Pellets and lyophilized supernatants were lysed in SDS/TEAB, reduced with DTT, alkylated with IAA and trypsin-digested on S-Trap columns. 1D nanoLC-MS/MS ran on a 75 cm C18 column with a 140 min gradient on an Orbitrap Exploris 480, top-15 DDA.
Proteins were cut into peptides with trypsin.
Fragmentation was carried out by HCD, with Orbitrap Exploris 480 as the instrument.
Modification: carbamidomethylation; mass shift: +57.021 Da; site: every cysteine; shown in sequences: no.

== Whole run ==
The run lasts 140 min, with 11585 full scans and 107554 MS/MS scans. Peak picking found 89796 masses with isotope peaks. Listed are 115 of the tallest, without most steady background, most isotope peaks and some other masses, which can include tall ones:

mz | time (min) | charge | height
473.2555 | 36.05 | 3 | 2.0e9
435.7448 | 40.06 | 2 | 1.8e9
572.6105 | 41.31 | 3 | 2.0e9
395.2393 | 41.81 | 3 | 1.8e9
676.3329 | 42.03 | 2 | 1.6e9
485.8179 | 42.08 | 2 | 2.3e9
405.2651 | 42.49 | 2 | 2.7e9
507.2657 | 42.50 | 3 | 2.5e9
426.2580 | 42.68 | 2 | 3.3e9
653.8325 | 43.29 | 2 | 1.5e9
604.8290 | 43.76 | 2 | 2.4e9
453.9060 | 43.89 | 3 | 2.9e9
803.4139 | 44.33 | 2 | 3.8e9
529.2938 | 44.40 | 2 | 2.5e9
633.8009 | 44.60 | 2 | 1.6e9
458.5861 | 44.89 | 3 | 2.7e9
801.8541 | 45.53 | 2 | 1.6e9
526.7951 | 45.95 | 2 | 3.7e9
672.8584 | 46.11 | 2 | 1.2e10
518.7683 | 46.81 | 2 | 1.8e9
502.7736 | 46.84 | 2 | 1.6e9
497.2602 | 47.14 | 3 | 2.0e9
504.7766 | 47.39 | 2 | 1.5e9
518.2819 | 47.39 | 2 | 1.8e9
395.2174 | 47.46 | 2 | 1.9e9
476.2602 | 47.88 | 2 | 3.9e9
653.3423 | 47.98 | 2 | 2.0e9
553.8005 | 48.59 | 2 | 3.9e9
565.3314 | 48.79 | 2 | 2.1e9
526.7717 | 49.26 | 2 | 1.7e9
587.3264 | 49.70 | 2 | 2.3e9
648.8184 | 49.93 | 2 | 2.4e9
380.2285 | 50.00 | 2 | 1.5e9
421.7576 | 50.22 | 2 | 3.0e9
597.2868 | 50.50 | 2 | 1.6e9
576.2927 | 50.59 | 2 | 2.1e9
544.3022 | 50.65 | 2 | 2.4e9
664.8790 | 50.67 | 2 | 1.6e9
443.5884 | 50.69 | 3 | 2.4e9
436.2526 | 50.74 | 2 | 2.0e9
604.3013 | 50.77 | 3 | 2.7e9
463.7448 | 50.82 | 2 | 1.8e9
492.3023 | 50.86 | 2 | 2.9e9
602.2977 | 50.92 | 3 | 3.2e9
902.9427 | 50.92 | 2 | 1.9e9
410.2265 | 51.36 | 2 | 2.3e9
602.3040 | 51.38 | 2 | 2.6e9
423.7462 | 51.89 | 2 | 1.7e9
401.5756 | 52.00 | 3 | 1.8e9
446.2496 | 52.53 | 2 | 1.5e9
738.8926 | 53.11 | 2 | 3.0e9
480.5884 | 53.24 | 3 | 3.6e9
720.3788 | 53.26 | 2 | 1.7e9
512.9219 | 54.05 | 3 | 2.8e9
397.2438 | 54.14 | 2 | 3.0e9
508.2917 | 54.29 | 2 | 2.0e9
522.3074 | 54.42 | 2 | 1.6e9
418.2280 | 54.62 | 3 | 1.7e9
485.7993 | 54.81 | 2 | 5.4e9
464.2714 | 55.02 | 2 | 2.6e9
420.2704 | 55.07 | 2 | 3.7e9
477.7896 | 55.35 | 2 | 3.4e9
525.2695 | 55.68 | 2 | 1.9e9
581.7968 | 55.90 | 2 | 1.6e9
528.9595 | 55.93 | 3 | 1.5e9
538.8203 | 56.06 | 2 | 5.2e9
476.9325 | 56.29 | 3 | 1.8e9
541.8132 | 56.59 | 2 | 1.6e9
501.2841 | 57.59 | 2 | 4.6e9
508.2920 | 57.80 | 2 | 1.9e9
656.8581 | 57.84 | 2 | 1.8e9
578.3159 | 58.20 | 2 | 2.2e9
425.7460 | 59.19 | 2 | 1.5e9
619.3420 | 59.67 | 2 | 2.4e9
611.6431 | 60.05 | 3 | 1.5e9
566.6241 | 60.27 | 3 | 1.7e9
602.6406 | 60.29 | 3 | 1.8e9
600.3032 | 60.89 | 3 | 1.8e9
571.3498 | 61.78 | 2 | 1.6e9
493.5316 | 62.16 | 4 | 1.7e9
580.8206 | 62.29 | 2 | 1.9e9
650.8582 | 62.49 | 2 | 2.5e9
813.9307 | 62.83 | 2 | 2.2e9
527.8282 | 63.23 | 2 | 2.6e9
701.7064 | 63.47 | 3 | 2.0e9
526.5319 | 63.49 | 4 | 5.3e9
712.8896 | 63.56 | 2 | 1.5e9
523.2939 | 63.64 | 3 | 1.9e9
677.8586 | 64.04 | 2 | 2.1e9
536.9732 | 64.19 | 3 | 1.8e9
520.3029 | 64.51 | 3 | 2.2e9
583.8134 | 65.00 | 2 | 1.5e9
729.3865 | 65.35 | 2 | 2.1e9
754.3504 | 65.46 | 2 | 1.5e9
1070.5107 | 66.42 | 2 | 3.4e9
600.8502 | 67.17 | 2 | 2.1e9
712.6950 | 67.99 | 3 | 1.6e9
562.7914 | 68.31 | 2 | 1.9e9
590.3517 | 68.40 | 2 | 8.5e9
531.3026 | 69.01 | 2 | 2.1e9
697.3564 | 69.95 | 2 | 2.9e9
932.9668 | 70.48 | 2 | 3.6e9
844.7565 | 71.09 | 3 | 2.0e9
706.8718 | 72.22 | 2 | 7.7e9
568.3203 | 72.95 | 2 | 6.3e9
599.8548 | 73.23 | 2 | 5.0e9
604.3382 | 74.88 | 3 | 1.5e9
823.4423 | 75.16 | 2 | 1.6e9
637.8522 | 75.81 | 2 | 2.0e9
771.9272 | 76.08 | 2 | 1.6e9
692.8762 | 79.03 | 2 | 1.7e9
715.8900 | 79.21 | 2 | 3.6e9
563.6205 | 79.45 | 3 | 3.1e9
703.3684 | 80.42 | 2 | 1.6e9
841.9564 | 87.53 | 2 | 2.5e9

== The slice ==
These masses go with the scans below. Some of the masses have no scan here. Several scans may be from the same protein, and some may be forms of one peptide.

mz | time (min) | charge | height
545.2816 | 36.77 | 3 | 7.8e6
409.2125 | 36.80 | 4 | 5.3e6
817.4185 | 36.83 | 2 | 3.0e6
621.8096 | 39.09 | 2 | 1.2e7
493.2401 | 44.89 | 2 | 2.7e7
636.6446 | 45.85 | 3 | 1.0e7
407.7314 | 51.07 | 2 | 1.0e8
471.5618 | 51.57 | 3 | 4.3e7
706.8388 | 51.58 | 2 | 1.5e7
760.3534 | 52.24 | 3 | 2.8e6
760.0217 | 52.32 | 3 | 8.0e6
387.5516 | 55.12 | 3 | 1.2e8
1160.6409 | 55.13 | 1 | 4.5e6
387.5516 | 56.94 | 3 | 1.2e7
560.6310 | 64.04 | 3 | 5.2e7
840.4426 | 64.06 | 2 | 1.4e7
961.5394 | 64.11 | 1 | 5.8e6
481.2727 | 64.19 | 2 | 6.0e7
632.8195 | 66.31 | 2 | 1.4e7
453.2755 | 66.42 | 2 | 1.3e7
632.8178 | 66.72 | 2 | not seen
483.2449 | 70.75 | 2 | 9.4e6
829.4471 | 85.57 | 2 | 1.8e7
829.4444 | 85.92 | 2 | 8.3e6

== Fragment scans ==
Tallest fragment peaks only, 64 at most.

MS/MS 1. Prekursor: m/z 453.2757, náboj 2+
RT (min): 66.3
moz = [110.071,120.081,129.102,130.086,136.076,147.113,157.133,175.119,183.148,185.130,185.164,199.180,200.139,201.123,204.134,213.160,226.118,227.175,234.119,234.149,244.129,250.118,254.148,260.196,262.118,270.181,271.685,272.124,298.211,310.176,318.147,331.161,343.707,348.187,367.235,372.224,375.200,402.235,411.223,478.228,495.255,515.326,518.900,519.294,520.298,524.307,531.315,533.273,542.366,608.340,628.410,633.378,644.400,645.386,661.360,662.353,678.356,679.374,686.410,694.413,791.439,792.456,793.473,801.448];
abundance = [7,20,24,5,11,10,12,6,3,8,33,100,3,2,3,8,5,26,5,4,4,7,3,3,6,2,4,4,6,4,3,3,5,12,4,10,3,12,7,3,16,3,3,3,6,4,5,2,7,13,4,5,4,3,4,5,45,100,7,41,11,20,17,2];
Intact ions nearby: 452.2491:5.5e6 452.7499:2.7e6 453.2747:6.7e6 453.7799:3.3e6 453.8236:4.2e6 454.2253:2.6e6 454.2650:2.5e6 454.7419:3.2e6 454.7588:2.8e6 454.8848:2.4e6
Peak identities:
* 147.113 = y1
* 348.187 = y3
* 495.255 = y4
* 608.340 = y5
* 679.374 = y6
* 792.456 = y7
* 227.175 = b2
* 298.211 = b3
* 129.102 = y1-H2O
* 130.086 = y1-NH3
* 331.161 = y3-NH3
* 478.228 = y4-NH3
* 661.360 = y6-H2O
* 662.353 = y6-NH3
* 199.180 = a2
* 157.133 = int. IA-CO
* 185.130 = int. IA
* 262.118 = int. FN
* 375.200 = int. LFN
* 120.081 = immonium F
Sequences that fit:
  IIALFNSK [99%]
From: ATP-binding protein (DWX27_07180, A0A3E4IJP4, Bacteroides intestinalis)
Likely co-fragmented peptide: LVGLITYK, charge 2, m/z 453.79; its peaks: b2 213.160, b3 270.181, y2 310.176, y3 411.223, y4 524.307, y6 694.413

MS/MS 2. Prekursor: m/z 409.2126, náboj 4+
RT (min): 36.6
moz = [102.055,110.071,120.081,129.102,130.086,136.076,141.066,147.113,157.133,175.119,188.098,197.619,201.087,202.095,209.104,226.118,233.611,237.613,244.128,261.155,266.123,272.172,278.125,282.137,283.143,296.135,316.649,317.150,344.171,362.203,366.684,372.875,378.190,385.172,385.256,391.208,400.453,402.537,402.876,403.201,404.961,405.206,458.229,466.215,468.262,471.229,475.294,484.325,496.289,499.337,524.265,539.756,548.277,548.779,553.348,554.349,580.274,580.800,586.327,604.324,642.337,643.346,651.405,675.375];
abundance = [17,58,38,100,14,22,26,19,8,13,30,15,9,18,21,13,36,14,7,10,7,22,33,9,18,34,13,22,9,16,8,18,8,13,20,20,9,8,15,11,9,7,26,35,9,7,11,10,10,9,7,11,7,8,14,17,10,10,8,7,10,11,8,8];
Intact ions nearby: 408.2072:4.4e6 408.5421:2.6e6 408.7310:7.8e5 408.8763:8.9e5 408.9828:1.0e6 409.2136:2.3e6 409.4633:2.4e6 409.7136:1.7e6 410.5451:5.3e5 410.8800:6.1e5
Peak identities:
* 147.113 = y1
* 261.155 = y2
* 362.203 = y3
* 475.294 = y4
* 604.324 = y5
* 675.375 = y6
* 524.265 = y9²⁺
* 266.123 = b2
* 202.095 = b3²⁺
* 237.613 = b4²⁺
* 344.171 = b9³⁺
* 580.274 = b10²⁺
* 129.102 = y1-H2O
* 130.086 = y1-NH3
* 244.128 = y2-NH3
* 586.327 = y5-H2O
* 385.172 = b3-H2O
* 471.229 = b8-H2O²⁺
* 404.961 = precursor-NH3⁴⁺
* 102.055 = immonium E
* 110.071 = immonium H
Sequences that fit:
  HQHALDKEAELTNK [99%]
From: 1,4-alpha-glucan branching enzyme (DWX27_04635, A0AAQ0LPH2, Bacteroides intestinalis)

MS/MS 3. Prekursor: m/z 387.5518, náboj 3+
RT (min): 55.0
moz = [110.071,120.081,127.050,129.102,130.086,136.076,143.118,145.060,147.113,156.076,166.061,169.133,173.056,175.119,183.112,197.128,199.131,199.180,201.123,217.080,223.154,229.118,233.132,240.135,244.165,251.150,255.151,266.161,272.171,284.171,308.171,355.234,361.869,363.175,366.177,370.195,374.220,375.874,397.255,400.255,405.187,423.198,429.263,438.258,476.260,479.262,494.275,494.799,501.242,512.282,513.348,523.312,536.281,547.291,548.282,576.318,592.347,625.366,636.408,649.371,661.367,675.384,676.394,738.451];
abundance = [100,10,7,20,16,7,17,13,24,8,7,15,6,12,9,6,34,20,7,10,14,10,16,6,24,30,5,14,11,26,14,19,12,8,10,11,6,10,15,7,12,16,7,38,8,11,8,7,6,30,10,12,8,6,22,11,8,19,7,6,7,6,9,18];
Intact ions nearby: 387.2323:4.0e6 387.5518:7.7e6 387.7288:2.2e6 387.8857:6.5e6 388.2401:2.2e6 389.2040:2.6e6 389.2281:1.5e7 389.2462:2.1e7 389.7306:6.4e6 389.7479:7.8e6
Peak identities:
* 147.113 = y1
* 512.282 = y4
* 625.366 = y5
* 738.451 = y6
* 494.799 = y8²⁺
* 523.312 = y9²⁺
* 173.056 = b2
* 423.198 = b4
* 536.281 = b5
* 649.371 = b6
* 129.102 = y1-H2O
* 130.086 = y1-NH3
* 494.275 = y4-H2O
* 405.187 = b4-H2O
* 145.060 = a2
* 308.171 = int. GHL
* 366.177 = int. LHD
* 479.262 = int. LLHD
* 110.071 = immonium H
Sequences that fit:
  DGHLILLHDK [90%]
  DGLHILLHDK [5%]
From: GP-PDE domain-containing protein (EAJ06_15735, A0A4V1YV66, Bacteroides intestinalis)

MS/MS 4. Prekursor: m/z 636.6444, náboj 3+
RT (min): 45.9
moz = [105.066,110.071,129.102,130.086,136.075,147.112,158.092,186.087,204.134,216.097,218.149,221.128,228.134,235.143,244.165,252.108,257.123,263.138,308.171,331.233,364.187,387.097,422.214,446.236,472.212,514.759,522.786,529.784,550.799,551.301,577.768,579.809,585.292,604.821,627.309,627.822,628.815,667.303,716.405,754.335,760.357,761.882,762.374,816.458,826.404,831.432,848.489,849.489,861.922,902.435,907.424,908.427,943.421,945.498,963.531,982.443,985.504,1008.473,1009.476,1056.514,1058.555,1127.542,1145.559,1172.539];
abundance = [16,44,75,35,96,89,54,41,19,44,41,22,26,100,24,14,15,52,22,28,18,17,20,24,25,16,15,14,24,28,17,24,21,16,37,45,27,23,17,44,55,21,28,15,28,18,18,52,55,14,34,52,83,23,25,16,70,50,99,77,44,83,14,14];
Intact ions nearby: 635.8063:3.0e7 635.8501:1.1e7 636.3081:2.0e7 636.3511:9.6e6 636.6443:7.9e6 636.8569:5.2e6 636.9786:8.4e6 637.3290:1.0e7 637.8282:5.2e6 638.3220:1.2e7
Peak identities:
* 985.504 = y9
* 761.882 = y14²⁺
* 826.404 = y15²⁺
* 861.922 = y16²⁺
* 186.087 = b2
* 257.123 = b3
* 158.092 = a2
* 110.071 = immonium H
Sequences that fit:
  NAAESIEHAPEGTIQQGR [60%]
  something unlisted [40%]
From: histidine kinase (glnL, A0A6N2SXX3, Bacteroides intestinalis), if the peptide is right
Likely co-fragmented peptide: VYTFGNGQAEGK, charge 2, m/z 635.81; its peaks: y1 147.112, y2 204.134, b2 263.138, b3 364.187, y8 760.357, y9 907.424, y10 1008.473

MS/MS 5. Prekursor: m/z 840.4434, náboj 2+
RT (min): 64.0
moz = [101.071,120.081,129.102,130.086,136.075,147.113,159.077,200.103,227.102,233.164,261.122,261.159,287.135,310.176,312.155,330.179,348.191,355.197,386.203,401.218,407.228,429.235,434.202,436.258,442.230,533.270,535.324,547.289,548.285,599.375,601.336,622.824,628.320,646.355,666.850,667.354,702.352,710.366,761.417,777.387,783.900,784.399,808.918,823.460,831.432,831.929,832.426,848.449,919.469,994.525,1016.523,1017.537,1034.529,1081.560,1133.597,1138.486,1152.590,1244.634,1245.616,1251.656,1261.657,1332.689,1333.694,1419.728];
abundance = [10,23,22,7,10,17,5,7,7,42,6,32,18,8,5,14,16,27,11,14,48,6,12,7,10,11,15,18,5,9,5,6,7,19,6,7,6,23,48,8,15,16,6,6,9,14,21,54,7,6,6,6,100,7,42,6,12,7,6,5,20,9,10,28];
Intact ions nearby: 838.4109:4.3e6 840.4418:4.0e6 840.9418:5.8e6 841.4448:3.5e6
Peak identities:
* 147.113 = y1
* 310.176 = y2
* 407.228 = y3
* 535.324 = y4
* 761.417 = y6
* 848.449 = y7
* 1034.529 = y8
* 1133.597 = y9
* 1261.657 = y10
* 1332.689 = y11
* 666.850 = y11²⁺
* 1419.728 = y12
* 710.366 = y12²⁺
* 783.900 = y13²⁺
* 261.159 = b2
* 348.191 = b3
* 547.289 = b5
* 646.355 = b6
* 919.469 = b8
* 1016.523 = b9
* 129.102 = y1-H2O
* 130.086 = y1-NH3
* 1244.634 = y10-NH3
* 622.824 = y10-NH3²⁺
* 330.179 = b3-H2O
* 401.218 = b4-H2O
* 233.164 = a2
* 831.432 = precursor-H2O²⁺
* 831.929 = precursor-NH3²⁺
* 159.077 = int. SA
* 200.103 = int. AQ
* 227.102 = int. PE
* 261.122 = int. PY
* 287.135 = int. SAQ
* 355.197 = int. PEK
* 386.203 = int. SAQV
* 434.202 = int. FSAQ
* 442.230 = int. SPEK
* 101.071 = immonium Q
* 120.081 = immonium F
* 136.075 = immonium Y
* 667.354 = y11²⁺ iso1
* 784.399 = y13²⁺ iso1
* 832.426 = precursor-NH3²⁺ iso1
* 1333.694 = y11 iso1
Sequences that fit:
  IFSAQVWSPEKPYK [99%]
From: 1,4-alpha-glucan branching enzyme (DWX27_04635, A0AAQ0LPH2, Bacteroides intestinalis)

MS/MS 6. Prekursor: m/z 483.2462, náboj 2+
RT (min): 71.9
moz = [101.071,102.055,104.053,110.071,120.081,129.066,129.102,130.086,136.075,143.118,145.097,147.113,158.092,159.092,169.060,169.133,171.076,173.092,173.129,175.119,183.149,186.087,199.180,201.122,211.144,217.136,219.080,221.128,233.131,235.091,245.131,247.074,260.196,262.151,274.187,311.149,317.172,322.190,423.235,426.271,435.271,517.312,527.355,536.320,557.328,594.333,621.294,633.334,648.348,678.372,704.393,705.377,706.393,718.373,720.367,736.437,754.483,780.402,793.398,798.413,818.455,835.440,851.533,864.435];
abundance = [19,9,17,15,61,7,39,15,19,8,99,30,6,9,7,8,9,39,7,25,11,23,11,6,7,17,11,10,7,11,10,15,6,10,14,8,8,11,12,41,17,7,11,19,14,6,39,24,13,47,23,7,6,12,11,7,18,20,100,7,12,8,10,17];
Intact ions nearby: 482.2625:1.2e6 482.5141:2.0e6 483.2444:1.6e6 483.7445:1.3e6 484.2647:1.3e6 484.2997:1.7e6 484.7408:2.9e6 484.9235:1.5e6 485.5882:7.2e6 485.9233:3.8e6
Peak identities:
* 175.119 = y1
* 322.190 = y2
* 435.271 = y3
* 678.372 = y5
* 793.398 = y6
* 864.435 = y7
* 173.092 = b2
* 158.092 = y1-NH3
* 145.097 = a2
* 120.081 = immonium F
* 159.092 = immonium W
Sequences that fit:
  TADGWIFR [99%]
From: 1,4-alpha-glucan branching enzyme (DWX27_04635, A0AAQ0LPH2, Bacteroides intestinalis)

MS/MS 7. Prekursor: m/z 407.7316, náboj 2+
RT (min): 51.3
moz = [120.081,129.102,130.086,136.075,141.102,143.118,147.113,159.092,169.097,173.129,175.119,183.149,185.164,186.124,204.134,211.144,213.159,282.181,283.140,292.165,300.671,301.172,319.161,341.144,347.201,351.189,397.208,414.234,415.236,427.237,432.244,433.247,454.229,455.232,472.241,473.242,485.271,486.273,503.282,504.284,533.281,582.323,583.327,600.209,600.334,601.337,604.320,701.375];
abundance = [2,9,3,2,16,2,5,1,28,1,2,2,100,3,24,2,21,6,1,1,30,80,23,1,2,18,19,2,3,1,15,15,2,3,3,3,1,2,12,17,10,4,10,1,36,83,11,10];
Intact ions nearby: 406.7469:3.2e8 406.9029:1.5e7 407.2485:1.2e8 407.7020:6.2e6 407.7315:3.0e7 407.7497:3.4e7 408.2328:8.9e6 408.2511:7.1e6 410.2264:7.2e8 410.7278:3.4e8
Peak identities:
* 175.119 = y1
* 347.201 = y3
* 533.281 = y4
* 604.320 = y5
* 701.375 = y6
* 351.189 = y6²⁺
* 211.144 = b2
* 282.181 = b3
* 183.149 = a2
* 159.092 = immonium W
Sequences that fit:
  IPAWATR [90%]
From: 1,4-alpha-glucan branching enzyme (DWX27_04635, A0AAQ0LPH2, Bacteroides intestinalis)

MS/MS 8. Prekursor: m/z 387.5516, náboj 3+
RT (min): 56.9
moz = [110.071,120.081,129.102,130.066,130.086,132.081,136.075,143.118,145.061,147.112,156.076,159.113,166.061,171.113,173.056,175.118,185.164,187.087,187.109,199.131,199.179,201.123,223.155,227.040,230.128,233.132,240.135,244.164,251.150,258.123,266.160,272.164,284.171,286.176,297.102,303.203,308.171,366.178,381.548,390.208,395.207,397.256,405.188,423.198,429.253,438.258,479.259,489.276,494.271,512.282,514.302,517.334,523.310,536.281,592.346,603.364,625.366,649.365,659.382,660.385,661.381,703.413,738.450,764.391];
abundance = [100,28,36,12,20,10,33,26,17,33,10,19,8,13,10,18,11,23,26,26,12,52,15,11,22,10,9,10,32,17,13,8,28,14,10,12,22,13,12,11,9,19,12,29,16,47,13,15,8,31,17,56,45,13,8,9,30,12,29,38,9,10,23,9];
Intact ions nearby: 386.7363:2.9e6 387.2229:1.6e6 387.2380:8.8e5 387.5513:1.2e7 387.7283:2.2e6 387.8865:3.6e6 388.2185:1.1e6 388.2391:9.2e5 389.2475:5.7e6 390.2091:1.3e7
The same precursor as scan 3, but 2 min later. Shared peaks include scan 3's b4, b5, b6, y1, y4, y5, y6 and y9²⁺.
Peak identities:
* 147.112 = y1
* 512.282 = y4
* 625.366 = y5
* 738.450 = y6
* 523.310 = y9²⁺
* 173.056 = b2
* 423.198 = b4
* 536.281 = b5
* 649.365 = b6
* 129.102 = y1-H2O
* 130.086 = y1-NH3
* 494.271 = y4-H2O
* 514.302 = y9-H2O²⁺
* 405.188 = b4-H2O
* 145.061 = a2
* 381.548 = precursor-H2O³⁺
* 308.171 = int. GHL
* 366.178 = int. LHD
* 479.259 = int. LLHD
* 110.071 = immonium H
Sequences that fit:
  DGHLILLHDK [65%]
  DGLHILLHDK [30%]
From: GP-PDE domain-containing protein (EAJ06_15735, A0A4V1YV66, Bacteroides intestinalis), if the peptide is right

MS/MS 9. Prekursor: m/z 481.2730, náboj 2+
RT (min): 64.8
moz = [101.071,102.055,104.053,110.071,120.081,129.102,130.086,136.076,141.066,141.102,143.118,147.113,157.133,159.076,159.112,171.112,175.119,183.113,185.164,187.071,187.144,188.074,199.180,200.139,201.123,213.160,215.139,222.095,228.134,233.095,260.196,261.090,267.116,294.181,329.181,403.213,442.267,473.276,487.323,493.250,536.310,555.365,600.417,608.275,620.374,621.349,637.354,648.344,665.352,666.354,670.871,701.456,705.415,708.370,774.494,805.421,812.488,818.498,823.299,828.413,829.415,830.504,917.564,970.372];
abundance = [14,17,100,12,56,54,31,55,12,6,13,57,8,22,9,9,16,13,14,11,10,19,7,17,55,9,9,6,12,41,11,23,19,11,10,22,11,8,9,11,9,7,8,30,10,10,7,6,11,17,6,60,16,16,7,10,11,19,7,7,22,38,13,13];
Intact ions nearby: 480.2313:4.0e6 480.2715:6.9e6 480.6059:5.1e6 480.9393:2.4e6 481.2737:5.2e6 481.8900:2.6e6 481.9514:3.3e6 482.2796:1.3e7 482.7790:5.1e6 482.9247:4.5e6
Peak identities:
* 147.113 = y1
* 260.196 = y2
* 487.323 = y4
* 701.456 = y6
* 830.504 = y7
* 261.090 = b2
* 129.102 = y1-H2O
* 130.086 = y1-NH3
* 812.488 = y7-H2O
* 233.095 = a2
* 329.181 = int. TLN
* 442.267 = int. TLNL
* 102.055 = immonium E
* 104.053 = immonium M
Sequences that fit:
  METLNLIK [99%]
From: 1,4-alpha-glucan branching enzyme (DWX27_04635, A0AAQ0LPH2, Bacteroides intestinalis)

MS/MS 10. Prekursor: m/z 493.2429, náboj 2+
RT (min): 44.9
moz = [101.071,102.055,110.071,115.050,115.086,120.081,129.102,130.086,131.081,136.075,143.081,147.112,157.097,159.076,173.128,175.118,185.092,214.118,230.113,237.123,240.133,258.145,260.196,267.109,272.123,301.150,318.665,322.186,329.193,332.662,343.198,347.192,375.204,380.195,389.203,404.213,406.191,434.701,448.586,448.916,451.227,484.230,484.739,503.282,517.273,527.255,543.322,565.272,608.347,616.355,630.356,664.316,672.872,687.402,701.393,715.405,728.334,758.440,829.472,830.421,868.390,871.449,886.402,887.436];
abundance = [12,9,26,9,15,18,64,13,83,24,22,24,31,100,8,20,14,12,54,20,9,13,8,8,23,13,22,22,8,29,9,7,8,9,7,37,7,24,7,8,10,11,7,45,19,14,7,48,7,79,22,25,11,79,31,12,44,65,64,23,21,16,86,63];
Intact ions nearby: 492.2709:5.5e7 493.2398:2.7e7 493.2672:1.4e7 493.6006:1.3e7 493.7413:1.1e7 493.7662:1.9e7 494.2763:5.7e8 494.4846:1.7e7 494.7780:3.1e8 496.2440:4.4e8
Peak identities:
* 175.118 = y1
* 322.186 = y2
* 451.227 = y3
* 565.272 = y4
* 728.334 = y5
* 886.402 = y7
* 157.097 = b2
* 258.145 = b3
* 406.191 = y6-H2O²⁺
* 868.390 = y7-H2O
* 434.701 = y7-H2O²⁺
* 240.133 = b3-H2O
* 129.102 = a2
* 484.230 = precursor-H2O²⁺
* 102.055 = immonium E
* 120.081 = immonium F
* 136.075 = immonium Y
Sequences that fit:
  VGTYNEFR [99%]
From: 1,4-alpha-glucan branching enzyme (DWX27_04635, A0AAQ0LPH2, Bacteroides intestinalis)
Likely co-fragmented peptide: RPDASHLASLTPGR, charge 3, m/z 493.27; its peaks: y3 329.193, b5 527.255, y5 543.322, y6 630.356, b6 664.316, y7 701.393

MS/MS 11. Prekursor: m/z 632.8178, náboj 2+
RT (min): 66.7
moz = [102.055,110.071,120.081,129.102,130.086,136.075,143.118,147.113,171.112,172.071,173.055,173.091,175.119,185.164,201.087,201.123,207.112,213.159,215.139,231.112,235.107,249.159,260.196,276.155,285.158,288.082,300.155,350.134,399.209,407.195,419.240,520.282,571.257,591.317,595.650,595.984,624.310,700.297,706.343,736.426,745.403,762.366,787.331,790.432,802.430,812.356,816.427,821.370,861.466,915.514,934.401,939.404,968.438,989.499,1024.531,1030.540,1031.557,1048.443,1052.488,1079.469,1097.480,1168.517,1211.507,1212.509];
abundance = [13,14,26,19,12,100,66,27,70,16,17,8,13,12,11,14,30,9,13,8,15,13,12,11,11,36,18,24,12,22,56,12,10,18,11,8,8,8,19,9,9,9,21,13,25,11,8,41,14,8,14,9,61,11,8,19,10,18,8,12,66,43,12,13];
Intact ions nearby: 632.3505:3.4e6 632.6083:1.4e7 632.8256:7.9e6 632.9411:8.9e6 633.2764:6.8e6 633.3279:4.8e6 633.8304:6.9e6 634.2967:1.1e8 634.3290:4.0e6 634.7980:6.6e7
Peak identities:
* 147.113 = y1
* 276.155 = y2
* 745.403 = y6
* 802.430 = y7
* 915.514 = y8
* 1030.540 = y9
* 235.107 = b2
* 350.134 = b3
* 762.366 = b7
* 989.499 = b9
* 129.102 = y1-H2O
* 130.086 = y1-NH3
* 207.112 = a2
* 624.310 = precursor-NH3²⁺
* 300.155 = int. ADL
* 102.055 = immonium E
* 136.075 = immonium Y
Sequences that fit:
  YADLGIENIEK [90%]
From: ATP-binding protein (DWX27_07180, A0A3E4IJP4, Bacteroides intestinalis)
Likely co-fragmented peptide: DGDIGNIYNFSEGDHSR, charge 3, m/z 632.61; its peaks: b2 173.055, y1 175.119, b3 288.082, y3 399.209, y5 571.257, y6 700.297, y7 787.331, y8 934.401, y9 1048.443, y10 1211.507

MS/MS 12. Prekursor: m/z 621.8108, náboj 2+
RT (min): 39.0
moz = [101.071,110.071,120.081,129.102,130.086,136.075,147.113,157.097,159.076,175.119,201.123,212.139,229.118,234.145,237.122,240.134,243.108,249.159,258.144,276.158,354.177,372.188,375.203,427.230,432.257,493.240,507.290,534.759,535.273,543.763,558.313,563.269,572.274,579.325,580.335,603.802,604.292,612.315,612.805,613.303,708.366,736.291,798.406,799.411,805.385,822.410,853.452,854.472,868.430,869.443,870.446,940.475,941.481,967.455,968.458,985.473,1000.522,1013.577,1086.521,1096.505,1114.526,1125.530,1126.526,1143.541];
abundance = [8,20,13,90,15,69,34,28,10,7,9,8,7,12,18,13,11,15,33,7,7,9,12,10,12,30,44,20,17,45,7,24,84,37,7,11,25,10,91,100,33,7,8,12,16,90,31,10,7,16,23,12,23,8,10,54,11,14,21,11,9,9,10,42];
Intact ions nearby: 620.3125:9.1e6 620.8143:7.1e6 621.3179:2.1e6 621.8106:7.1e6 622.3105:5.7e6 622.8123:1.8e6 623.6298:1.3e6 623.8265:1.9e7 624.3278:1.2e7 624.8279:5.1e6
Against scan 10, the neutral mass is about 257.14 Da heavier. Recurring here: that scan's b2 and b3. Moved by the same mass: scan 10's y1 to 432.257 (y3 here), y2 to 579.325 (y4 here), y3 to 708.366 (y5 here), y4 to 822.410 (y6 here), y5 to 985.473 (y7 here).
Peak identities:
* 147.113 = y1
* 276.158 = y2
* 432.257 = y3
* 579.325 = y4
* 708.366 = y5
* 822.410 = y6
* 985.473 = y7
* 493.240 = y7²⁺
* 1086.521 = y8
* 543.763 = y8²⁺
* 1143.541 = y9
* 572.274 = y9²⁺
* 157.097 = b2
* 258.144 = b3
* 967.455 = b8
* 1096.505 = b9
* 130.086 = y1-NH3
* 805.385 = y6-NH3
* 534.759 = y8-H2O²⁺
* 1125.530 = y9-H2O
* 563.269 = y9-H2O²⁺
* 240.134 = b3-H2O
* 129.102 = a2
* 612.805 = precursor-H2O²⁺
* 159.076 = int. GT
* 120.081 = immonium F
* 136.075 = immonium Y
* 613.303 = precursor-H2O²⁺ iso1
* 968.458 = b8 iso1
* 1126.526 = y9-H2O iso1
Sequences that fit:
  VGTYNEFREK [99%]
From: 1,4-alpha-glucan branching enzyme (DWX27_04635, A0AAQ0LPH2, Bacteroides intestinalis)

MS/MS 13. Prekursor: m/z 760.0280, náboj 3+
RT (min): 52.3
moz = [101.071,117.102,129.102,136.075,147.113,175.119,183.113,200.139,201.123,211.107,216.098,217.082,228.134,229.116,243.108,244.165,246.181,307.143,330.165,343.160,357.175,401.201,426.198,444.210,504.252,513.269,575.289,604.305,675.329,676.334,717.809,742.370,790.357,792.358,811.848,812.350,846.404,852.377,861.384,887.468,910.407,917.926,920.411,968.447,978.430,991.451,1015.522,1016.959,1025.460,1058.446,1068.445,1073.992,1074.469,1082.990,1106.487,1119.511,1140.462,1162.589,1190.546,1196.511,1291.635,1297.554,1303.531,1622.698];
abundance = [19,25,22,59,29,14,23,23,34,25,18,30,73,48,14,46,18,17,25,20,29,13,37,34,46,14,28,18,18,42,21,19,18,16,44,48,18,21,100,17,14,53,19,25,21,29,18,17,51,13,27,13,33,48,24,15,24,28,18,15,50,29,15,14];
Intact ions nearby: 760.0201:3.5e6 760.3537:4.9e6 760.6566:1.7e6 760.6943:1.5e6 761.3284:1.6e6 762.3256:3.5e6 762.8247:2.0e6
Peak identities:
* 147.113 = y1
* 246.181 = y2
* 675.329 = y6
* 790.357 = y7
* 1068.445 = y9
* 1196.511 = y10
* 1297.554 = y11
* 717.809 = y12²⁺
* 1622.698 = y14
* 811.848 = y14²⁺
* 861.384 = y15²⁺
* 917.926 = y16²⁺
* 968.447 = y17²⁺
* 1025.460 = y18²⁺
* 1082.990 = y19²⁺
* 229.116 = b2
* 343.160 = b3
* 444.210 = b4
* 129.102 = y1-H2O
* 852.377 = y15-H2O²⁺
* 1074.469 = y19-NH3²⁺
* 211.107 = b2-H2O
* 426.198 = b4-H2O
* 201.123 = a2
* 216.098 = int. NT
* 101.071 = immonium Q
* 136.075 = immonium Y
* 812.350 = y14²⁺ iso1
Sequences that fit:
  IDNTIVSTHTQYDDEGNEVK [90%]
From: ATP-binding protein (DWX27_07180, A0A3E4IJP4, Bacteroides intestinalis)

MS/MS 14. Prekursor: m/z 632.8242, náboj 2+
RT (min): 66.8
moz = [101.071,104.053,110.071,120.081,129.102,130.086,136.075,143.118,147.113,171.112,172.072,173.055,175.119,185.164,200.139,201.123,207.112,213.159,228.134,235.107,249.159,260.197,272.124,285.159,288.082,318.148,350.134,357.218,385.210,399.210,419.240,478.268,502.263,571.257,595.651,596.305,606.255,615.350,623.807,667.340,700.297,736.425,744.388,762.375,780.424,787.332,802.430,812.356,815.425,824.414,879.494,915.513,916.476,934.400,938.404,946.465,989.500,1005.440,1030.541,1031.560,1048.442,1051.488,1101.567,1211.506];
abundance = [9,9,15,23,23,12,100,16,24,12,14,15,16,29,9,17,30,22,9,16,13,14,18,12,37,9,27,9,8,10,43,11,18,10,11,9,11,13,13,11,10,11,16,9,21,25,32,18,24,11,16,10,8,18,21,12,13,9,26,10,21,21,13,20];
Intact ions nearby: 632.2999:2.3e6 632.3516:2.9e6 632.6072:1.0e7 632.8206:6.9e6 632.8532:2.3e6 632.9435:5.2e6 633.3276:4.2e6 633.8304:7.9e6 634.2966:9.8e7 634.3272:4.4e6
The same precursor as scan 11 and at about the same time. Shared peaks include that scan's b2, b3, b9, y1, y7, y8 and y9.
Peak identities:
* 147.113 = y1
* 802.430 = y7
* 915.513 = y8
* 1030.541 = y9
* 1101.567 = y10
* 235.107 = b2
* 350.134 = b3
* 989.500 = b9
* 129.102 = y1-H2O
* 130.086 = y1-NH3
* 207.112 = a2
* 136.075 = immonium Y
Sequences that fit:
  YADLGIENIEK [99%]
From: ATP-binding protein (DWX27_07180, A0A3E4IJP4, Bacteroides intestinalis)
Likely co-fragmented peptide: DGDIGNIYNFSEGDHSR, charge 3, m/z 632.61; its peaks: b2 173.055, y1 175.119, b3 288.082, y3 399.210, y5 571.257, y6 700.297, y7 787.332, y8 934.400, y9 1048.442, y10 1211.506

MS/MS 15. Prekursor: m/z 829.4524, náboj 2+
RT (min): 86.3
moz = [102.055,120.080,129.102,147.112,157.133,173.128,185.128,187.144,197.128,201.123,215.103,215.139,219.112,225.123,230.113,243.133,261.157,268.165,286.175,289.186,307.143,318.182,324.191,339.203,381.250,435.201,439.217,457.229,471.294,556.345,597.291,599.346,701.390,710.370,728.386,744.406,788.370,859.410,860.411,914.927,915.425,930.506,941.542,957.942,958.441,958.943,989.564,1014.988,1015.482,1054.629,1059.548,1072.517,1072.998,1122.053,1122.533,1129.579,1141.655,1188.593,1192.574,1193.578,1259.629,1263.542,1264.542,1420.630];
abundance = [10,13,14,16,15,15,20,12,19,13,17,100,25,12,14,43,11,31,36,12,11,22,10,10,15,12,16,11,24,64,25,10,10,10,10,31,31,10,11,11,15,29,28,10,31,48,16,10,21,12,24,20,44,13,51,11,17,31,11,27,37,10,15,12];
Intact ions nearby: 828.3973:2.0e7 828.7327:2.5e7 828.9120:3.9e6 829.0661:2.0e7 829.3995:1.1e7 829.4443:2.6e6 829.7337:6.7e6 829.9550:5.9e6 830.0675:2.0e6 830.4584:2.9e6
Peak identities:
* 147.112 = y1
* 289.186 = y3
* 556.345 = y6
* 744.406 = y8
* 930.506 = y10
* 1059.548 = y11
* 1188.593 = y12
* 1259.629 = y13
* 185.128 = b2
* 286.175 = b3
* 728.386 = b7
* 129.102 = y1-H2O
* 201.123 = y2-NH3
* 268.165 = b3-H2O
* 381.250 = b4-H2O
* 710.370 = b7-H2O
* 157.133 = a2
* 339.203 = int. PGLA
* 102.055 = immonium E
Sequences that fit:
  AITIAEEVSGMPGLAAK [90%]
From: 1,4-alpha-glucan branching enzyme (DWX27_04635, A0AAQ0LPH2, Bacteroides intestinalis)
Likely co-fragmented peptide: EIVDISGLTHGVGWCAPQQGACK, charge 3, m/z 828.40; its peaks: b2 243.133, y2 307.143, y4 435.201, b4 457.229, y7 788.370, y8 859.410

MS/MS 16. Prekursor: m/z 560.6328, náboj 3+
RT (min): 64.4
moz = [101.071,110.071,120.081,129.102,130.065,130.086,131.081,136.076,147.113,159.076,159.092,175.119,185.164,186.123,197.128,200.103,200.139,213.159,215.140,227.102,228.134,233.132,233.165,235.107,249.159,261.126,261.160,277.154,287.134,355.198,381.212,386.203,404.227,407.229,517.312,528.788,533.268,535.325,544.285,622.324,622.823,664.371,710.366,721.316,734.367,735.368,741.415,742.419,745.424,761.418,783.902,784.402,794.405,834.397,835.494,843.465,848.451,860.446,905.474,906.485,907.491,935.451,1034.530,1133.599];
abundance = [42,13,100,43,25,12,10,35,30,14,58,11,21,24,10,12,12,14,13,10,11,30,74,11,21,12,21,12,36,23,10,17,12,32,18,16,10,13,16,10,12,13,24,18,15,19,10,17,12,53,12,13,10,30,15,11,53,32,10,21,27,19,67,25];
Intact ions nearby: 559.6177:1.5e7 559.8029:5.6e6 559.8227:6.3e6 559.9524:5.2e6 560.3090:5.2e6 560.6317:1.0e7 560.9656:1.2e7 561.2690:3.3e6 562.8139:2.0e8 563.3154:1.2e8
Same neutral mass as scan 5, at another charge and at about the same time. Recurring here: that scan's y3, y4, y6, y7, y8, y9, y12²⁺ and y13²⁺.
Peak identities:
* 147.113 = y1
* 407.229 = y3
* 535.325 = y4
* 664.371 = y5
* 761.418 = y6
* 381.212 = y6²⁺
* 848.451 = y7
* 1034.530 = y8
* 1133.599 = y9
* 710.366 = y12²⁺
* 783.902 = y13²⁺
* 261.160 = b2
* 129.102 = y1-H2O
* 130.086 = y1-NH3
* 517.312 = y4-H2O
* 622.324 = y10-H2O²⁺
* 622.823 = y10-NH3²⁺
* 233.165 = a2
* 131.081 = int. SA-CO
* 159.076 = int. SA
* 200.103 = int. AQ
* 200.139 = int. QV-CO
* 227.102 = int. PE
* 228.134 = int. QV
* 235.107 = int. FS
* 261.126 = int. PY
* 287.134 = int. SAQ
* 355.198 = int. PEK
* 386.203 = int. SAQV
* 101.071 = immonium Q
* 120.081 = immonium F
* 136.076 = immonium Y
* 159.092 = immonium W
* 784.402 = y13²⁺ iso1
Sequences that fit:
  IFSAQVWSPEKPYK [99%]
From: 1,4-alpha-glucan branching enzyme (DWX27_04635, A0AAQ0LPH2, Bacteroides intestinalis)

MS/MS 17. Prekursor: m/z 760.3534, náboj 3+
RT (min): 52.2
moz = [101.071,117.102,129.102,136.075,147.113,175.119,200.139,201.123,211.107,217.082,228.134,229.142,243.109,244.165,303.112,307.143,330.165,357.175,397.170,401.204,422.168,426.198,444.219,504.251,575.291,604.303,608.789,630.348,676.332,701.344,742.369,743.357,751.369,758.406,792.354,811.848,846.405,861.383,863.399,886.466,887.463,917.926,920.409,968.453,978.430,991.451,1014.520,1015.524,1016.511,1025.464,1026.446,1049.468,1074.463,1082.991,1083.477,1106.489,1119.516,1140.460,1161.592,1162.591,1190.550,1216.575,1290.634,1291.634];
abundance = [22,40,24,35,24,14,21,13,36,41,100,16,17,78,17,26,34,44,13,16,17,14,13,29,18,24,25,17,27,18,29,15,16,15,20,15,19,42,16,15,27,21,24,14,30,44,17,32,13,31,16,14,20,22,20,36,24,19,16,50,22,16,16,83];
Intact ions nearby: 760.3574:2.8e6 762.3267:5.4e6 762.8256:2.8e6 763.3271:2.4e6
Peak identities:
* 147.113 = y1
* 811.848 = y14²⁺
* 861.383 = y15²⁺
* 917.926 = y16²⁺
* 968.453 = y17²⁺
* 1025.464 = y18²⁺
* 1082.991 = y19²⁺
* 129.102 = y1-H2O
* 1074.463 = y19-NH3²⁺
* 211.107 = b2-H2O
* 426.198 = b4-H2O
* 201.123 = a2
* 101.071 = immonium Q
* 136.075 = immonium Y
Sequences that fit:
  IDNTIVSTHTQYDDEGNEVK isolated at M+1 [90%]
From: ATP-binding protein (DWX27_07180, A0A3E4IJP4, Bacteroides intestinalis)

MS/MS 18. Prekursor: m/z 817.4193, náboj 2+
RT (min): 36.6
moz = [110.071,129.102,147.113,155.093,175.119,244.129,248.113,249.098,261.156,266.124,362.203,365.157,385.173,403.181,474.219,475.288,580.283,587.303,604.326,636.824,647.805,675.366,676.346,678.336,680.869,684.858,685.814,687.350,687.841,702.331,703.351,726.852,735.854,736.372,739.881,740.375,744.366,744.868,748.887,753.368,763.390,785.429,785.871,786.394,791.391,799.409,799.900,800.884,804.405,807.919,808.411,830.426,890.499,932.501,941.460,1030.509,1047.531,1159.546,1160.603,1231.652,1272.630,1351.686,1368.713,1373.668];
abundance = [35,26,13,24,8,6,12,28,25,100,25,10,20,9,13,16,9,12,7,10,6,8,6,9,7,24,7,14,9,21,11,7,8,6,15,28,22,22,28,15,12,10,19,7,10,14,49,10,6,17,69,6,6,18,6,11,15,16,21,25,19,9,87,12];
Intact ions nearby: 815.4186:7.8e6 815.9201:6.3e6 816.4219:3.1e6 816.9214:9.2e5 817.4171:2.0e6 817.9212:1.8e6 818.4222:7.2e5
Same neutral mass as scan 2, at another charge and at about the same time. Shared peaks include scan 2's b2, b10²⁺, y1, y2, y3, y4, y5 and y6.
Peak identities:
* 147.113 = y1
* 261.156 = y2
* 362.203 = y3
* 475.288 = y4
* 604.326 = y5
* 675.366 = y6
* 804.405 = y7
* 932.501 = y8
* 1047.531 = y9
* 1160.603 = y10
* 1231.652 = y11
* 1368.713 = y12
* 684.858 = y12²⁺
* 748.887 = y13²⁺
* 266.124 = b2
* 403.181 = b3
* 474.219 = b4
* 587.303 = b5
* 702.331 = b6
* 830.426 = b7
* 1030.509 = b9
* 1159.546 = b10
* 580.283 = b10²⁺
* 1272.630 = b11
* 636.824 = b11²⁺
* 1373.668 = b12
* 687.350 = b12²⁺
* 744.366 = b13²⁺
* 129.102 = y1-H2O
* 244.129 = y2-NH3
* 786.394 = y7-H2O
* 1351.686 = y12-NH3
* 676.346 = y12-NH3²⁺
* 739.881 = y13-H2O²⁺
* 740.375 = y13-NH3²⁺
* 248.113 = b2-H2O
* 249.098 = b2-NH3
* 385.173 = b3-H2O
* 941.460 = b8-H2O
* 678.336 = b12-H2O²⁺
* 735.854 = b13-NH3²⁺
* 808.411 = precursor-H2O²⁺
* 110.071 = immonium H
* 744.868 = b13²⁺ iso1
Sequences that fit:
  HQHALDKEAELTNK [99%]
From: 1,4-alpha-glucan branching enzyme (DWX27_04635, A0AAQ0LPH2, Bacteroides intestinalis)

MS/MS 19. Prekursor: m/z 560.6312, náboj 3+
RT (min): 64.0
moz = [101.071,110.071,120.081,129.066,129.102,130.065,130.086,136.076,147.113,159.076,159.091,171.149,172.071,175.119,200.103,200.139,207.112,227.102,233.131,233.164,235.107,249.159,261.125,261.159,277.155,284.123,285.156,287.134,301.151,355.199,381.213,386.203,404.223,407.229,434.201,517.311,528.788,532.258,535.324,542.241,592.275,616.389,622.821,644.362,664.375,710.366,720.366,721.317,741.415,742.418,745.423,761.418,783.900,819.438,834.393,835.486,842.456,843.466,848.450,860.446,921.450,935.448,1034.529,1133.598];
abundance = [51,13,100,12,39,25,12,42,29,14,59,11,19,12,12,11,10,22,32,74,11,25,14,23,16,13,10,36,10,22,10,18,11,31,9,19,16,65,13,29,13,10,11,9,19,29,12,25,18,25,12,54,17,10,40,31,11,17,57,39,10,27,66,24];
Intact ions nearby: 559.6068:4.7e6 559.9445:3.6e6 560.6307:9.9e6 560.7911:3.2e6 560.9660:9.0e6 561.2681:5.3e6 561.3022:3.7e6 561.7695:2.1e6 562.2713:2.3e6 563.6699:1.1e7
The same neutral mass as scan 5, at another charge and at about the same time. Shared peaks include that scan's y3, y4, y6, y7, y8, y9, y12²⁺ and y13²⁺.
Peak identities:
* 147.113 = y1
* 407.229 = y3
* 535.324 = y4
* 761.418 = y6
* 381.213 = y6²⁺
* 848.450 = y7
* 1034.529 = y8
* 1133.598 = y9
* 710.366 = y12²⁺
* 783.900 = y13²⁺
* 261.159 = b2
* 129.102 = y1-H2O
* 130.086 = y1-NH3
* 622.821 = y10-NH3²⁺
* 233.164 = a2
* 159.076 = int. SA
* 200.103 = int. AQ
* 207.112 = int. FS-CO
* 227.102 = int. PE
* 235.107 = int. FS
* 287.134 = int. SAQ
* 355.199 = int. PEK
* 386.203 = int. SAQV
* 434.201 = int. FSAQ
* 101.071 = immonium Q
* 120.081 = immonium F
* 136.076 = immonium Y
* 159.091 = immonium W
Sequences that fit:
  IFSAQVWSPEKPYK [99%]
From: 1,4-alpha-glucan branching enzyme (DWX27_04635, A0AAQ0LPH2, Bacteroides intestinalis)
Likely co-fragmented peptide: M[Oxidation]LDEVLAASR, charge 2, m/z 560.79; its peaks: y1 175.119, b2 261.125, y4 404.223, y5 517.311, y7 745.423, y8 860.446

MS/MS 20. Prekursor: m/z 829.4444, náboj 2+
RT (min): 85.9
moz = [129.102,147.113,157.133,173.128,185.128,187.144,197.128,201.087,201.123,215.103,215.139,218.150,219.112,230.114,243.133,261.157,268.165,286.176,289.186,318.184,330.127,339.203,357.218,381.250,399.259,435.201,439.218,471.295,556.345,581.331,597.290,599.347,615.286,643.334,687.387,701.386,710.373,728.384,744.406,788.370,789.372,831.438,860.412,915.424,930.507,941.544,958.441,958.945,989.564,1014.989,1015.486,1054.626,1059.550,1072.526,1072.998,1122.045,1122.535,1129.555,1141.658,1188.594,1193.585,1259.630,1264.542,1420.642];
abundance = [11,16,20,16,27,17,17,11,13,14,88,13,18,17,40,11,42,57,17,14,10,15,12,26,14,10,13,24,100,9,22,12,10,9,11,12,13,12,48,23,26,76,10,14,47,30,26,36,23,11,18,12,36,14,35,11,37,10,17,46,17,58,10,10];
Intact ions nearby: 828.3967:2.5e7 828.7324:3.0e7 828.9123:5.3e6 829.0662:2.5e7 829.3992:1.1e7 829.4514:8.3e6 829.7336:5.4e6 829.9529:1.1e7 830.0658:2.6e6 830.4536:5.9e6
The same precursor as scan 15 and at about the same time. Shared peaks include that scan's y1, y3, y6, y8, y10, y11, y12 and y13.
Peak identities:
* 147.113 = y1
* 218.150 = y2
* 289.186 = y3
* 556.345 = y6
* 687.387 = y7
* 744.406 = y8
* 831.438 = y9
* 930.507 = y10
* 1059.550 = y11
* 1188.594 = y12
* 1259.630 = y13
* 185.128 = b2
* 286.176 = b3
* 399.259 = b4
* 728.384 = b7
* 129.102 = y1-H2O
* 201.123 = y2-NH3
* 268.165 = b3-H2O
* 381.250 = b4-H2O
* 581.331 = b6-H2O
* 710.373 = b7-H2O
* 157.133 = a2
* 187.144 = int. IT-CO
* 197.128 = int. IT-H2O
* 201.087 = int. AE
* 215.139 = int. IT
* 330.127 = int. AEE
* 339.203 = int. PGLA
Sequences that fit:
  AITIAEEVSGMPGLAAK [99%]
From: 1,4-alpha-glucan branching enzyme (DWX27_04635, A0AAQ0LPH2, Bacteroides intestinalis)

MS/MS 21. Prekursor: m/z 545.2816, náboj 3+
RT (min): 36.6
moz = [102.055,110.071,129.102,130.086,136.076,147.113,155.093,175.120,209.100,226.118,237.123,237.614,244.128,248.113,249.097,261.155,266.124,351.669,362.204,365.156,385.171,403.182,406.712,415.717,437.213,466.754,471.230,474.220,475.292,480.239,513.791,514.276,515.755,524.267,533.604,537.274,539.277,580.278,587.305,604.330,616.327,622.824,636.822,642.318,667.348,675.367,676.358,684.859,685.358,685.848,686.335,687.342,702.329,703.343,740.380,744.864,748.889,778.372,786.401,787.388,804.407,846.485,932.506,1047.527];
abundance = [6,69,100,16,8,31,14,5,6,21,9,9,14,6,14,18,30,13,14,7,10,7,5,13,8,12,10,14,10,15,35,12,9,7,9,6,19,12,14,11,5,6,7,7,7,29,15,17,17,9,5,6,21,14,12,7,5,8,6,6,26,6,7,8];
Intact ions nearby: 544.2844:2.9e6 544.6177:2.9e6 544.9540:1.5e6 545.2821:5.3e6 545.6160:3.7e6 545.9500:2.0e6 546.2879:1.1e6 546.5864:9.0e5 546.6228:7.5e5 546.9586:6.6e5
The same neutral mass as scan 18, at another charge and at about the same time. The peaks in common include that scan's y4, y5, y6, y7, y8, y9, y12²⁺ and y13²⁺.
Peak identities:
* 147.113 = y1
* 261.155 = y2
* 362.204 = y3
* 475.292 = y4
* 604.330 = y5
* 675.367 = y6
* 804.407 = y7
* 932.506 = y8
* 466.754 = y8²⁺
* 1047.527 = y9
* 524.267 = y9²⁺
* 616.327 = y11²⁺
* 684.859 = y12²⁺
* 748.889 = y13²⁺
* 266.124 = b2
* 403.182 = b3
* 474.220 = b4
* 237.614 = b4²⁺
* 587.305 = b5
* 702.329 = b6
* 351.669 = b6²⁺
* 415.717 = b7²⁺
* 480.239 = b8²⁺
* 515.755 = b9²⁺
* 580.278 = b10²⁺
* 636.822 = b11²⁺
* 687.342 = b12²⁺
* 129.102 = y1-H2O
* 130.086 = y1-NH3
* 244.128 = y2-NH3
* 786.401 = y7-H2O
* 787.388 = y7-NH3
* 740.380 = y13-NH3²⁺
* 248.113 = b2-H2O
* 249.097 = b2-NH3
* 385.171 = b3-H2O
* 406.712 = b7-H2O²⁺
* 471.230 = b8-H2O²⁺
* 539.277 = precursor-H2O³⁺
* 437.213 = int. HALD
* 102.055 = immonium E
* 110.071 = immonium H
* 685.358 = y12²⁺ iso1
Sequences that fit:
  HQHALDKEAELTNK [99%]
From: 1,4-alpha-glucan branching enzyme (DWX27_04635, A0AAQ0LPH2, Bacteroides intestinalis)

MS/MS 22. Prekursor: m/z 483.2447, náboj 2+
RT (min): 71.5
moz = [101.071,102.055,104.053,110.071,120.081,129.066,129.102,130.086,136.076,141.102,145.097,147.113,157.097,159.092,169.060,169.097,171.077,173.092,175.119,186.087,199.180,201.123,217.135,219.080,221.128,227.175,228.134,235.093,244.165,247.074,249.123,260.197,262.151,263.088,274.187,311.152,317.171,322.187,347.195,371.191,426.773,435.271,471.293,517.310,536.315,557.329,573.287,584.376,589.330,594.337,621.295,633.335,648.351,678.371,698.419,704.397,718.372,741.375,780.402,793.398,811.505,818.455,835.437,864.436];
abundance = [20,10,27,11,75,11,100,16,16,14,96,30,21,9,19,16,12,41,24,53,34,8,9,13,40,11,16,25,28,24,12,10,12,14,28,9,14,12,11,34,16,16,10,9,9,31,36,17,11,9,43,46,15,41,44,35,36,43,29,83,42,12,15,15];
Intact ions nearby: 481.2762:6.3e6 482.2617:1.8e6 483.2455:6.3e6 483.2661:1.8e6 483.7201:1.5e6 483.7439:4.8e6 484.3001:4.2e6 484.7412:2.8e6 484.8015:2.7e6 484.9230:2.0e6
Same precursor as scan 6 and at about the same time. The peaks in common include scan 6's b2, y1, y2, y3, y5, y6 and y7.
Peak identities:
* 175.119 = y1
* 322.187 = y2
* 435.271 = y3
* 678.371 = y5
* 793.398 = y6
* 864.436 = y7
* 173.092 = b2
* 145.097 = a2
* 120.081 = immonium F
* 159.092 = immonium W
Sequences that fit:
  TADGWIFR [99%]
From: 1,4-alpha-glucan branching enzyme (DWX27_04635, A0AAQ0LPH2, Bacteroides intestinalis)

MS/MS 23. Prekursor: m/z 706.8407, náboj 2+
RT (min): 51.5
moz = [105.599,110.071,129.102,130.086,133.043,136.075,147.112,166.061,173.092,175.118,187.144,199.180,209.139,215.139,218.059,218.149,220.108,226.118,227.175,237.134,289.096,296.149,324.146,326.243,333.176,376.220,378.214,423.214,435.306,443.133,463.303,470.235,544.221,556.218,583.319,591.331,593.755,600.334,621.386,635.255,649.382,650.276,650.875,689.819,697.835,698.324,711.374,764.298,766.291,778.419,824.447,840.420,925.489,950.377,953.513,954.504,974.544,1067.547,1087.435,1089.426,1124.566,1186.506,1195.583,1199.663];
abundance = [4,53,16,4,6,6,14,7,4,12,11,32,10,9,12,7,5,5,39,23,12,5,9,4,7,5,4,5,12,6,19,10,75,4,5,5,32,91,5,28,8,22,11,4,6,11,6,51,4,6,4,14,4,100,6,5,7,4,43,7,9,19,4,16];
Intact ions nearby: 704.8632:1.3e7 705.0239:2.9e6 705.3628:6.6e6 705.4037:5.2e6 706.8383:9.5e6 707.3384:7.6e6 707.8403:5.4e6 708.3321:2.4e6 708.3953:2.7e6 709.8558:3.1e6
Peak identities:
* 175.118 = y1
* 635.255 = y6
* 764.298 = y7
* 950.377 = y8
* 1087.435 = y9
* 544.221 = y9²⁺
* 1186.506 = y10
* 593.755 = y10²⁺
* 227.175 = b2
* 326.243 = b3
* 463.303 = b4
* 649.382 = b5
* 778.419 = b6
* 199.180 = a2
* 435.306 = a4
* 621.386 = a5
* 697.835 = precursor-H2O²⁺
* 698.324 = precursor-NH3²⁺
* 209.139 = int. VH-CO
* 218.059 = int. GC
* 237.134 = int. VH
* 296.149 = int. HW-CO
* 324.146 = int. HW
* 423.214 = int. VHW
* 110.071 = immonium H
* 133.043 = immonium C(cam)
Sequences that fit:
  LIVHWEGGCGER [99%]
From: 1,4-alpha-glucan branching enzyme (DWX27_04635, A0AAQ0LPH2, Bacteroides intestinalis)

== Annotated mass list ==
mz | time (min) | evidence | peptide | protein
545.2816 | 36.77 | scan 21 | HQHALDKEAELTNK | 1,4-alpha-glucan branching enzyme (A0AAQ0LPH2)
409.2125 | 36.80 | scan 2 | HQHALDKEAELTNK | 1,4-alpha-glucan branching enzyme (A0AAQ0LPH2)
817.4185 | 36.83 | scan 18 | HQHALDKEAELTNK | 1,4-alpha-glucan branching enzyme (A0AAQ0LPH2)
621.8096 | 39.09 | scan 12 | VGTYNEFREK | 1,4-alpha-glucan branching enzyme (A0AAQ0LPH2)
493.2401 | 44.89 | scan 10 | VGTYNEFR | 1,4-alpha-glucan branching enzyme (A0AAQ0LPH2)
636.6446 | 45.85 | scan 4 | NAAESIEHAPEGTIQQGR (uncertain) | glnL, if the peptide is right
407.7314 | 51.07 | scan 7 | IPAWATR | 1,4-alpha-glucan branching enzyme (A0AAQ0LPH2)
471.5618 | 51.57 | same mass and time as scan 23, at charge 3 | LIVHWEGGCGER | 1,4-alpha-glucan branching enzyme (A0AAQ0LPH2)
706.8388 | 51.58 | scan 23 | LIVHWEGGCGER | 1,4-alpha-glucan branching enzyme (A0AAQ0LPH2)
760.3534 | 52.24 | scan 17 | IDNTIVSTHTQYDDEGNEVK isolated at M+1 | ATP-binding protein (A0A3E4IJP4)
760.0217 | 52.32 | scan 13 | IDNTIVSTHTQYDDEGNEVK | ATP-binding protein (A0A3E4IJP4)
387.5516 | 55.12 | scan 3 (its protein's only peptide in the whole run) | DGHLILLHDK | GP-PDE domain-containing protein (A0A4V1YV66) (rests on one peptide)
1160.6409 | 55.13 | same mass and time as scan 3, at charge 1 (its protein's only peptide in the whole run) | DGHLILLHDK | GP-PDE domain-containing protein (A0A4V1YV66) (rests on one peptide)
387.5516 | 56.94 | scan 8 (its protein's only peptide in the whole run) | DGHLILLHDK (uncertain) | GP-PDE domain-containing protein (A0A4V1YV66), if the peptide is right (rests on one peptide)
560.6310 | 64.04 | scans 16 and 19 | IFSAQVWSPEKPYK | 1,4-alpha-glucan branching enzyme (A0AAQ0LPH2)
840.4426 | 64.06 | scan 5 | IFSAQVWSPEKPYK | 1,4-alpha-glucan branching enzyme (A0AAQ0LPH2)
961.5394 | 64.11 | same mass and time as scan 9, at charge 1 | METLNLIK | 1,4-alpha-glucan branching enzyme (A0AAQ0LPH2)
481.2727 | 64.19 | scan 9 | METLNLIK | 1,4-alpha-glucan branching enzyme (A0AAQ0LPH2)
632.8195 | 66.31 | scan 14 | YADLGIENIEK | ATP-binding protein (A0A3E4IJP4)
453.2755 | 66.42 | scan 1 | IIALFNSK | ATP-binding protein (A0A3E4IJP4)
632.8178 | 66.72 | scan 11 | YADLGIENIEK | ATP-binding protein (A0A3E4IJP4)
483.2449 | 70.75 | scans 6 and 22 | TADGWIFR | 1,4-alpha-glucan branching enzyme (A0AAQ0LPH2)
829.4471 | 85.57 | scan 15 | AITIAEEVSGMPGLAAK | 1,4-alpha-glucan branching enzyme (A0AAQ0LPH2)
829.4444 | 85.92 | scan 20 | AITIAEEVSGMPGLAAK | 1,4-alpha-glucan branching enzyme (A0AAQ0LPH2)

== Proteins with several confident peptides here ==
- Scans 1, 11, 13, 14 and 17: 3 peptides of ATP-binding protein (DWX27_07180, A0A3E4IJP4, Bacteroides intestinalis). These scans cover residues 235-265 and 316-323 of its 406 residues.
- Scans 2, 5, 6, 7, 9, 10, 12, 15, 16, 18, 19, 20, 21, 22 and 23: 9 peptides of 1,4-alpha-glucan branching enzyme (DWX27_04635, A0AAQ0LPH2, Bacteroides intestinalis). These scans cover residues 1-8, 24-37, 57-64, 115-133, 142-155, 184-193 and 377-393 of its 669 residues.